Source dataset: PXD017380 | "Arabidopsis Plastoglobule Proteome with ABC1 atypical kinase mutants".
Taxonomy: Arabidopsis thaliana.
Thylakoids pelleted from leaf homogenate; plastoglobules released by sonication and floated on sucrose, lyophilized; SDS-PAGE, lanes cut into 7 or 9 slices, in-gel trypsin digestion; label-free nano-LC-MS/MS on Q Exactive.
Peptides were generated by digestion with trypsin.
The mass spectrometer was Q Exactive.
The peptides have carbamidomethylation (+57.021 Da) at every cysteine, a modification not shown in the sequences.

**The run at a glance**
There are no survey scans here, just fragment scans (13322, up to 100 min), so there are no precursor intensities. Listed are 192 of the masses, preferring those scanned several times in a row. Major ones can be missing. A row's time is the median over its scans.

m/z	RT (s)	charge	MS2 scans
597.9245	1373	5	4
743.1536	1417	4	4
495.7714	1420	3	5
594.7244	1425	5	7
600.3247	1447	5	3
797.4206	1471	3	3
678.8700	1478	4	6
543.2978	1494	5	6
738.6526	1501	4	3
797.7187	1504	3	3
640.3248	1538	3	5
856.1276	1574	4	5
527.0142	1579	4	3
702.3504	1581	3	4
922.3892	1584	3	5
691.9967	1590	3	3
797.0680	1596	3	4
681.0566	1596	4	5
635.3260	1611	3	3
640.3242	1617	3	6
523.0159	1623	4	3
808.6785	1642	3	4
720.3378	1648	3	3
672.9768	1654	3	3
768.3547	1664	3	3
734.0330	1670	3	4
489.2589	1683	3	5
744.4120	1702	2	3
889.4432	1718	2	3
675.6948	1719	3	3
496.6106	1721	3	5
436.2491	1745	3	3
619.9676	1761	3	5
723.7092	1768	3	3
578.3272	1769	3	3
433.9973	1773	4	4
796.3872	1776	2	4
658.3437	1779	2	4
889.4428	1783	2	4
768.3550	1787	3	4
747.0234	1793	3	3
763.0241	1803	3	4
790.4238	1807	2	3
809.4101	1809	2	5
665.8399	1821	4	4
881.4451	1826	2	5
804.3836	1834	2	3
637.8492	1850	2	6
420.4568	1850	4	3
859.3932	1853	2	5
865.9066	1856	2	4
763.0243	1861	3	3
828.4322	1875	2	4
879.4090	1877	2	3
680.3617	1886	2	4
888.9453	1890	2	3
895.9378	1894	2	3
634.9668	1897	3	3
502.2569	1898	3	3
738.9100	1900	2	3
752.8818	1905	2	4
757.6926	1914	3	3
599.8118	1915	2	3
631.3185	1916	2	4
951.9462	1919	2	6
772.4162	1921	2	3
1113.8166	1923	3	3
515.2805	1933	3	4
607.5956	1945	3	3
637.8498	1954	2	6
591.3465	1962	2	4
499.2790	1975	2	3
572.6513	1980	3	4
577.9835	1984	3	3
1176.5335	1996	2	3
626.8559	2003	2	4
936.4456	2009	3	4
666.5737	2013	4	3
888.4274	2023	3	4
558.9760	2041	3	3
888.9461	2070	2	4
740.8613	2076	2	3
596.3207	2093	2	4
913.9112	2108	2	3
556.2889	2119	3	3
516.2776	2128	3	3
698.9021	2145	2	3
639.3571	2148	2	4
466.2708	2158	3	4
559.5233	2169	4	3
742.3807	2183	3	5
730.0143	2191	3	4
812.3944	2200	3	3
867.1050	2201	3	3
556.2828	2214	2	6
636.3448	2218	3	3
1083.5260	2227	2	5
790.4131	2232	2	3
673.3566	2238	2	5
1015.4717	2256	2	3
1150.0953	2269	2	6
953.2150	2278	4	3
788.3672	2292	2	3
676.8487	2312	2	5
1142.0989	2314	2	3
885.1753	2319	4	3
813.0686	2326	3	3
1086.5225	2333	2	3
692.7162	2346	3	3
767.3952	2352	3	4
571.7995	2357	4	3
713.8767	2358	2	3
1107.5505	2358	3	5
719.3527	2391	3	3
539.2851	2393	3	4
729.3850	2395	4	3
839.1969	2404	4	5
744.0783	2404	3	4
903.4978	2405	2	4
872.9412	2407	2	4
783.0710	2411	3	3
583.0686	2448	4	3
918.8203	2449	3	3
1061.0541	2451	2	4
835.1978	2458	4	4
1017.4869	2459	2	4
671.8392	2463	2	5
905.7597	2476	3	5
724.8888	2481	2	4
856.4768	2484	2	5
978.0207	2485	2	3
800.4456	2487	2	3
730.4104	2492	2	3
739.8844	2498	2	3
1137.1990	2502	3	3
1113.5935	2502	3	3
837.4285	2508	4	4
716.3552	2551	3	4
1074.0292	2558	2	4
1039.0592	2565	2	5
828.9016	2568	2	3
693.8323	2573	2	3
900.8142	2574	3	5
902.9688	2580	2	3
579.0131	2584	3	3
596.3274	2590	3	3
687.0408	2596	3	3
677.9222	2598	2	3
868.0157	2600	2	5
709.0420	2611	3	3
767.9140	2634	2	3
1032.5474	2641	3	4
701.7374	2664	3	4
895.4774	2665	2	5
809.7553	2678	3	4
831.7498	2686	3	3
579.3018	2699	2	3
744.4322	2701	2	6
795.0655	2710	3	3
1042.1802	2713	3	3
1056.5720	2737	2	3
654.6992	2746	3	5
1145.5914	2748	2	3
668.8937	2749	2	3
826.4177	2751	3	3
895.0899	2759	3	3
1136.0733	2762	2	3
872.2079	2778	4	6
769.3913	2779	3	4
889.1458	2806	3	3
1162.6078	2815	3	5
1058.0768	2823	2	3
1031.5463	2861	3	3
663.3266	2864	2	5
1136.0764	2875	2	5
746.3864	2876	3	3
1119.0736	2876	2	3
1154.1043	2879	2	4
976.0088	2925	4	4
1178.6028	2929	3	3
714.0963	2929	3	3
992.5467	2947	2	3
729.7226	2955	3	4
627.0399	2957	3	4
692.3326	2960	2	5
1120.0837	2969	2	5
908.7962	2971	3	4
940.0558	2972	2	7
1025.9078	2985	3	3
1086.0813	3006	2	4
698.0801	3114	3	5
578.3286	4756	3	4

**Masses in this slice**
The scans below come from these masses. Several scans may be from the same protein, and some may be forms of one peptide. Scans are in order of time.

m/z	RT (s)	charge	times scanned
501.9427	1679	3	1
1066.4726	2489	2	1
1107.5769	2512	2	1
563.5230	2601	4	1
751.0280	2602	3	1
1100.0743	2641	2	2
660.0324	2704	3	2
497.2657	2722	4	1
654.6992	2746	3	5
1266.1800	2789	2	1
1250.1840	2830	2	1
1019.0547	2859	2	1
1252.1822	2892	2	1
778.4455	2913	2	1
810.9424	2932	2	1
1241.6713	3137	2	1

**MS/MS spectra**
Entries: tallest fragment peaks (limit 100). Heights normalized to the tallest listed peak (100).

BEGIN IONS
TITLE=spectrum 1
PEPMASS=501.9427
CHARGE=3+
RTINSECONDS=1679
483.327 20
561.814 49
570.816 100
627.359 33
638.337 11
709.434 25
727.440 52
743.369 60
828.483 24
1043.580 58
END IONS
Ions assigned:
570.82 → y_10 2+
1043.58 → y_9
727.44 → y_6
561.81 → y_10-H2O 2+
627.36 → y_11 2+
709.43 → y_6-H2O
828.48 → y_7
483.33 → y_4-H2O
Match: SYLPSQTPEP(ox)LKK
Conf.: 20%
Other contenders: SYLPSQTP(ox)EPLKK (15%); other (65%)
Protein: Lipoxygenase 2, chloroplastic (LOX2, P38418), if the peptide is right

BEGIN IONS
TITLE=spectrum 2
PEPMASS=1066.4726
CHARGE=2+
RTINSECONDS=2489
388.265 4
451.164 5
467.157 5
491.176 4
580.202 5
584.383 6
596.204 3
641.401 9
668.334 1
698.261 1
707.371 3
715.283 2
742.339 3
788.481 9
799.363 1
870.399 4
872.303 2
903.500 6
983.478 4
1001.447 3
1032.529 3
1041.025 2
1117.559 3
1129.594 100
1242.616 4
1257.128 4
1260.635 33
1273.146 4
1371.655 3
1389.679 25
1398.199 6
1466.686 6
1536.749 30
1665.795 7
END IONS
Ions assigned:
1129.59 → y_11
1260.64 → y_12
1536.75 → y_14
1389.68 → y_13
788.48 → y_8
641.40 → y_7
1665.80 → y_15
584.38 → y_6
903.50 → y_9
467.16 → b_3
1242.62 → y_12-H2O
596.20 → b_4
1371.66 → y_13-H2O
1032.53 → y_10
Match: YE(me)CEFEMPEDFGPVGAIK
Conf.: 85%
Other contenders: other (15%)
Protein: Lipoxygenase 2, chloroplastic (LOX2, P38418)

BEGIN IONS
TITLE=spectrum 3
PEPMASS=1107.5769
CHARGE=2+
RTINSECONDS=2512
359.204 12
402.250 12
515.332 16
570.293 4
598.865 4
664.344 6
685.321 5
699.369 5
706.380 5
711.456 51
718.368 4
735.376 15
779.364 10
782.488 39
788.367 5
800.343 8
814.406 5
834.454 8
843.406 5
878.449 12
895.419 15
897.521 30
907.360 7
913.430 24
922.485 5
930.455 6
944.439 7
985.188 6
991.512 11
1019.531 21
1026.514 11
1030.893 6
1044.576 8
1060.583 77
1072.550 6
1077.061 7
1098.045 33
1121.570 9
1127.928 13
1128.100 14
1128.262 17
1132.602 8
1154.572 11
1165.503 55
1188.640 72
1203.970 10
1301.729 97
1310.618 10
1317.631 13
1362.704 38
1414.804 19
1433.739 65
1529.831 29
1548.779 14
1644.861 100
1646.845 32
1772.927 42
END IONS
Ions assigned: no ion series assigned
Match: none found

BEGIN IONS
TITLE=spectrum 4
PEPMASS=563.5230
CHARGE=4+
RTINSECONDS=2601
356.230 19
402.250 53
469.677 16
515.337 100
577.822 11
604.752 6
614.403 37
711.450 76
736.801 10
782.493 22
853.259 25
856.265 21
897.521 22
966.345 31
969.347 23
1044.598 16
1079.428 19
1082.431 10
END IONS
Ions assigned:
515.34 → y_4
711.45 → y_6
402.25 → y_3
614.40 → y_5
966.35 → b_9
853.26 → b_8
782.49 → y_7
897.52 → y_8
1079.43 → b_10
356.23 → y_6 2+
1044.60 → y_9
577.82 → y_10-H2O 2+
Match: ALGEAQDDILQFDAPVLINR + an iron(III) ion in place of three protons (+52.911 Da) (site open)
Conf.: 90%
Protein: Lipoxygenase 2, chloroplastic (LOX2, P38418)

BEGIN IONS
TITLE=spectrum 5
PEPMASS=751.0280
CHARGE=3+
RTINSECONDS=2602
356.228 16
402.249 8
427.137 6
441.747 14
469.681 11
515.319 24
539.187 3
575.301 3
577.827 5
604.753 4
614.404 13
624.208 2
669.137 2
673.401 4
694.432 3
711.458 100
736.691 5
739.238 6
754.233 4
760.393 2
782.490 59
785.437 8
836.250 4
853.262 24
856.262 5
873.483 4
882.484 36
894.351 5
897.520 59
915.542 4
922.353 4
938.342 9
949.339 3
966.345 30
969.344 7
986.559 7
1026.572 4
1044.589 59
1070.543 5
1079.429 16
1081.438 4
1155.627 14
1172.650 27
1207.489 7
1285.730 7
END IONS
Ions assigned:
711.46 → y_6
782.49 → y_7
1044.59 → y_9
897.52 → y_8
966.35 → b_9
1172.65 → y_10
853.26 → b_8
1079.43 → b_10
356.23 → y_6 2+
1155.63 → y_10-NH3
614.40 → y_5
938.34 → a_9
402.25 → y_3
1207.49 → b_11
1285.73 → y_11
577.83 → y_10-H2O 2+
1026.57 → y_9-H2O
694.43 → y_6-NH3
Match: ALGEAQDDILQFDAPVLINR plus an iron(III) ion in place of three protons (+52.911 Da), site not determined
Conf.: 40%
Other contenders: other (60%)
Protein: Lipoxygenase 2, chloroplastic (LOX2, P38418), if the peptide is right

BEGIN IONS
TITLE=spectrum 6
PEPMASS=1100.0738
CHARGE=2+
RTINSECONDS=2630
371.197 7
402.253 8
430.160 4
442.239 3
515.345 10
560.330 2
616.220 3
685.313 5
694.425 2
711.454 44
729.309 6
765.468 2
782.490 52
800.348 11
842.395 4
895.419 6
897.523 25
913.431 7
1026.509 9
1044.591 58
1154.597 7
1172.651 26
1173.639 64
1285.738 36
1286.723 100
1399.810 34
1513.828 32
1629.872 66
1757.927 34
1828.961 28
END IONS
Relative to scan 4, this peptide measures about 51.93 Da lighter. Shared peaks include scan 4's y_3, y_6, y_7, y_8 and y_9.
Ions assigned:
1286.72 → y_11
1629.87 → y_14
1173.64 → y_10
1044.59 → y_9
782.49 → y_7
711.45 → y_6
1399.81 → y_12
1757.93 → y_15
1828.96 → y_16
897.52 → y_8
800.35 → b_8
1026.51 → b_10
402.25 → y_3
913.43 → b_9
371.20 → b_4
895.42 → b_9-H2O
685.31 → b_7
430.16 → internal AQDD
442.24 → b_5
694.43 → y_6-NH3
765.47 → y_7-NH3
Match: ALGEAQDDILQ(deam)FDAPVLINR
Conf.: 99%
Protein: Lipoxygenase 2, chloroplastic (LOX2, P38418)

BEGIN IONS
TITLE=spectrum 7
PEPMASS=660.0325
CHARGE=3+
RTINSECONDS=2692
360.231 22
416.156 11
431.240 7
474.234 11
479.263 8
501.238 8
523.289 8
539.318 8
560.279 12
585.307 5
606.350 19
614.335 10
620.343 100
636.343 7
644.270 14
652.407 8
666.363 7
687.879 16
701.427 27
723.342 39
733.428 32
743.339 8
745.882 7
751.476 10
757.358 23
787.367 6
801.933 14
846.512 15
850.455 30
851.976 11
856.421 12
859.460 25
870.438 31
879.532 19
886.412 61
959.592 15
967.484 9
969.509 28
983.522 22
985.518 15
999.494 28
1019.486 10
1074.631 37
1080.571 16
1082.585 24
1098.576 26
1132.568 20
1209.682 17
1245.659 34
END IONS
Ions assigned: no ion series assigned
Match: not identified

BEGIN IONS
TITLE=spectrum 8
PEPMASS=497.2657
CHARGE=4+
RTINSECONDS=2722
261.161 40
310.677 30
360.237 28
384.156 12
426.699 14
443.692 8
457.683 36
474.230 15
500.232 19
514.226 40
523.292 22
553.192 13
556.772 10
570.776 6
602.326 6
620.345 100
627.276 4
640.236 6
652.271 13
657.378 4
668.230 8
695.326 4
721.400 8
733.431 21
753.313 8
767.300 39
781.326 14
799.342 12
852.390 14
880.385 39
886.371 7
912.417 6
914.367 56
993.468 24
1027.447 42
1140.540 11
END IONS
Ions assigned:
620.35 → y_5
1027.45 → b_8
261.16 → b_2
514.23 → b_8 2+
310.68 → y_5 2+
360.24 → b_3
523.29 → y_4
733.43 → y_6
1140.54 → b_9
912.42 → b_7
570.78 → b_9 2+
Match: LFVLDYHDLLLPYVNK, carrying an aluminium ion in place of three protons (+23.958 Da) at an undetermined site
Conf.: 40%
Other contenders: other (60%)
Protein: Lipoxygenase 2, chloroplastic (LOX2, P38418), if the peptide is right

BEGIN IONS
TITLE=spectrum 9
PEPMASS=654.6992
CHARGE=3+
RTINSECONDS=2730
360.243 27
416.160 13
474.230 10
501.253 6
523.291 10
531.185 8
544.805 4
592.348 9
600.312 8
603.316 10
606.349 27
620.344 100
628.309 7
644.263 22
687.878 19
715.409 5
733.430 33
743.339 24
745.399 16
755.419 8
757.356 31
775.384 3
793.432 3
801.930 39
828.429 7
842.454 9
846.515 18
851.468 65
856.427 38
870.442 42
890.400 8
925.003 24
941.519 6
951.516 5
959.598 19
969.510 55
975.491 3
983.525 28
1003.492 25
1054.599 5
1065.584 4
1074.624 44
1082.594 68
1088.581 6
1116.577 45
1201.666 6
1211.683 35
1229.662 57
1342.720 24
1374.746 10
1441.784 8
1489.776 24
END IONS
Ions assigned:
620.34 → y_5
851.47 → b_14 2+
1229.66 → b_10
1116.58 → b_9
1074.62 → y_9
801.93 → b_13 2+
1211.68 → y_10
733.43 → y_6
606.35 → y_10 2+
1003.49 → b_8
1489.78 → y_12
925.00 → y_15 2+
959.60 → y_8
687.88 → y_11 2+
846.52 → y_7
745.40 → y_12 2+
416.16 → internal DYH
523.29 → y_4
603.32 → y_5-NH3
1374.75 → y_11
531.19 → internal DYHD
1201.67 → a_10
1088.58 → a_9
Match: LFVLDYHDLLLPYVNK
Conf.: 99%
Protein: Lipoxygenase 2, chloroplastic (LOX2, P38418)

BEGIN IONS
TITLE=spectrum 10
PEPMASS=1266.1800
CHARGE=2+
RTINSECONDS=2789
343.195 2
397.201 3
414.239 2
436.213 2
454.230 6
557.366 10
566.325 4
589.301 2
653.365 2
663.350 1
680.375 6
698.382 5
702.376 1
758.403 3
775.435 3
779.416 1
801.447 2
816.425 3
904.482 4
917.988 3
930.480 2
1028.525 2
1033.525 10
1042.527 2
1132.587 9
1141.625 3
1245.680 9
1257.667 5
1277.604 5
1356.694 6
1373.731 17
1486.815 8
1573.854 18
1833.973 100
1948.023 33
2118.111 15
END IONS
Ions assigned:
1833.97 → y_15
1948.02 → y_16
1573.85 → y_13
1373.73 → y_11
2118.11 → y_18
1033.53 → y_8
557.37 → y_5
1245.68 → y_10
1132.59 → y_9
1486.82 → y_12
454.23 → b_5-NH3
680.38 → b_7-H2O
1356.69 → y_11-NH3
1257.67 → prec-NH3 2+
698.38 → b_7
566.33 → b_6-H2O
904.48 → y_7
758.40 → y_6-NH3
397.20 → b_4-NH3
775.44 → y_6
343.20 → b_3
589.30 → internal PYSIQ
414.24 → b_4
Match: QTLAGLNPYSIQLVEEW(diox)PLISK
Conf.: 90%
Protein: Lipoxygenase 2, chloroplastic (LOX2, P38418)

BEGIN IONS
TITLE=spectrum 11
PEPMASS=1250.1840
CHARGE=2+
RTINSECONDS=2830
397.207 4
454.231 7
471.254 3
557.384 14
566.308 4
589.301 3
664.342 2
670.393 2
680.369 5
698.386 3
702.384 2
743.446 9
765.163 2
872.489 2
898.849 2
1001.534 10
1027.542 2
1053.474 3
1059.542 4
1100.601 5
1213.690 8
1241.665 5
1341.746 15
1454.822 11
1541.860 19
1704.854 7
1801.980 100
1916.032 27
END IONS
Compared with scan 10, this peptide measures about 31.99 Da lighter. The peaks in common include that scan's b_7. Moved by the same mass: scan 10's y_6 to 743.45, y_7 to 872.49, y_8 to 1001.53, y_9 to 1100.60, y_10 to 1213.69.
Ions assigned:
1801.98 → y_15
1916.03 → y_16
1541.86 → y_13
1341.75 → y_11
1454.82 → y_12
1001.53 → y_8
743.45 → y_6
1213.69 → y_10
454.23 → b_5-NH3
680.37 → b_7-H2O
1241.67 → prec-NH3 2+
1100.60 → y_9
397.21 → b_4-NH3
589.30 → internal PYSIQ
471.25 → b_5
698.39 → b_7
702.38 → internal PYSIQL
872.49 → y_7
670.39 → a_7
Match: QTLAGLNPYSIQLVEEWPLISK
Conf.: 99%
Protein: Lipoxygenase 2, chloroplastic (LOX2, P38418)

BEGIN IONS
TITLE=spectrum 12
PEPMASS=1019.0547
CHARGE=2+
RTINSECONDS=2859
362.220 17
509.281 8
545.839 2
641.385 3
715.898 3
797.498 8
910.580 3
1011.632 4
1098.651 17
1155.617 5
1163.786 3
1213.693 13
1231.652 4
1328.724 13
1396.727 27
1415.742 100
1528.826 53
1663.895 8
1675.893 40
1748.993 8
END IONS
Ions assigned:
1415.74 → y_13
1528.83 → y_14
1675.89 → y_15
1396.73 → b_12
1098.65 → y_10
1328.72 → y_12
1213.69 → y_11
1663.90 → b_15
509.28 → b_4
797.50 → y_7
1011.63 → y_9
910.58 → y_8
641.39 → y_6
Match: TLFFLSDDSTLRPVAIEL
Conf.: 99%
Protein: Lipoxygenase 2, chloroplastic (LOX2, P38418)

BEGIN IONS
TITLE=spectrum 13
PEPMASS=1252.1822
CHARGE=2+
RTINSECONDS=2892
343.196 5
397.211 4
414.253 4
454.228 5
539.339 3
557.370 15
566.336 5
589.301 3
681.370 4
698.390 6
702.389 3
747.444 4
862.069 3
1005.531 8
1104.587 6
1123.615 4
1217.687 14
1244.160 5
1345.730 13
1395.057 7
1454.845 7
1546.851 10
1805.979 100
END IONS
Ions assigned:
1805.98 → y_15
557.37 → y_5
1217.69 → y_10
1345.73 → y_11
1005.53 → y_8
698.39 → b_7
1104.59 → y_9
566.34 → b_6-H2O
343.20 → b_3
454.23 → b_5-NH3
681.37 → b_7-NH3
747.44 → y_6
397.21 → b_4-NH3
589.30 → internal PYSIQ
702.39 → internal PYSIQL
Match: QTLAGLNPYSIQLVEEW(kyn)PLISK
Conf.: 40%
Other contenders: other (60%)
Protein: Lipoxygenase 2, chloroplastic (LOX2, P38418), if the peptide is right

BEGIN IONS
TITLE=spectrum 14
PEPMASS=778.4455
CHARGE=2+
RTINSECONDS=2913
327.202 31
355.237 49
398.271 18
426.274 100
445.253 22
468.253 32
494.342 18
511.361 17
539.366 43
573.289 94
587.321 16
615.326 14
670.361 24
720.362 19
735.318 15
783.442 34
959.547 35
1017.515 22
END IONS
Ions assigned:
426.27 → b_5
573.29 → y_5
355.24 → b_4
539.37 → b_6
670.36 → internal PSIFPQ
720.36 → y_6
511.36 → a_6
Match: AVLAALPSIFPQIES
Conf.: 90%
Protein: Lipoxygenase 2, chloroplastic (LOX2, P38418)

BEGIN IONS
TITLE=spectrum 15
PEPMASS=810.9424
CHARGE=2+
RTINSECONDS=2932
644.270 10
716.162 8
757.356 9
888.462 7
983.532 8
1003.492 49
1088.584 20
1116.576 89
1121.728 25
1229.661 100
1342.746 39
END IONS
Against scan 9, the neutral mass is about 341.21 Da lighter. Recurring here: that scan's b_8, b_9 and b_10.
Ions assigned:
1229.66 → b_10
1116.58 → b_9
1003.49 → b_8
1342.75 → b_11
1088.58 → a_9
888.46 → b_7
Match: LFVLDYHDLLLPY
Conf.: 90%
Protein: Lipoxygenase 2, chloroplastic (LOX2, P38418)

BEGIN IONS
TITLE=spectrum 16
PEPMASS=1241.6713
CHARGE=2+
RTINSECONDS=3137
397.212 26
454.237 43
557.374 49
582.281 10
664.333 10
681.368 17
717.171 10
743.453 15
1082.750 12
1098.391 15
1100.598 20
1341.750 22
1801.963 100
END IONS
Relative to scan 11, the neutral mass is about 17.03 Da lighter. Shared peaks include scan 11's y_6, y_9, y_11 and y_15. Moved by the same mass: scan 11's b_5 to 454.24, b_7 to 681.37.
Ions assigned:
1801.96 → y_15
557.37 → y_5
454.24 → b_5
397.21 → b_4
1341.75 → y_11
1100.60 → y_9
681.37 → b_7
743.45 → y_6
664.33 → b_7-NH3
Match: (pyro)-QTLAGLNPYSIQLVEEWPLISK
Conf.: 90%
Protein: Lipoxygenase 2, chloroplastic (LOX2, P38418)

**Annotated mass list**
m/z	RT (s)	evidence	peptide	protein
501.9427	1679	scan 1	SYLPSQTPEP(ox)LKK (only a guess)	LOX2, if the peptide is right
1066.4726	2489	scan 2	YE(me)CEFEMPEDFGPVGAIK	LOX2
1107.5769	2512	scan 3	no label	-
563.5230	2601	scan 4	ALGEAQDDILQFDAPVLINR and an iron(III) ion in place of three protons (+52.911 Da), position not fixed by the fragments	LOX2
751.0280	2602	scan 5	ALGEAQDDILQFDAPVLINR with an iron(III) ion in place of three protons (+52.911 Da) (unlocalised) (only a guess)	LOX2, if the peptide is right
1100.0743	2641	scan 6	ALGEAQDDILQ(deam)FDAPVLINR	LOX2
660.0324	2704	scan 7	no label	-
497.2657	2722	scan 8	LFVLDYHDLLLPYVNK with an aluminium ion in place of three protons (+23.958 Da) (unlocalised) (only a guess)	LOX2, if the peptide is right
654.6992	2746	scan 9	LFVLDYHDLLLPYVNK	LOX2
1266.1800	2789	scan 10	QTLAGLNPYSIQLVEEW(diox)PLISK	LOX2
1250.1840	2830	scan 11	QTLAGLNPYSIQLVEEWPLISK	LOX2
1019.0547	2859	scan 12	TLFFLSDDSTLRPVAIEL	LOX2
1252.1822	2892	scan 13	QTLAGLNPYSIQLVEEW(kyn)PLISK (only a guess)	LOX2, if the peptide is right
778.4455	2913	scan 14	AVLAALPSIFPQIES	LOX2
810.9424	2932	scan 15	LFVLDYHDLLLPY	LOX2
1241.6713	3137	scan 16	(pyro)-QTLAGLNPYSIQLVEEWPLISK	LOX2

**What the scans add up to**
- Scans 2, 4, 6, 9, 10, 11, 12, 14, 15 and 16: 7 peptides of Lipoxygenase 2, chloroplastic (LOX2, P38418). These scans cover residues 137-154, 315-329, 370-389, 403-424, 461-476 and 490-507 of its 896 residues. Scans 1, 5, 8 and 13 may belong here too.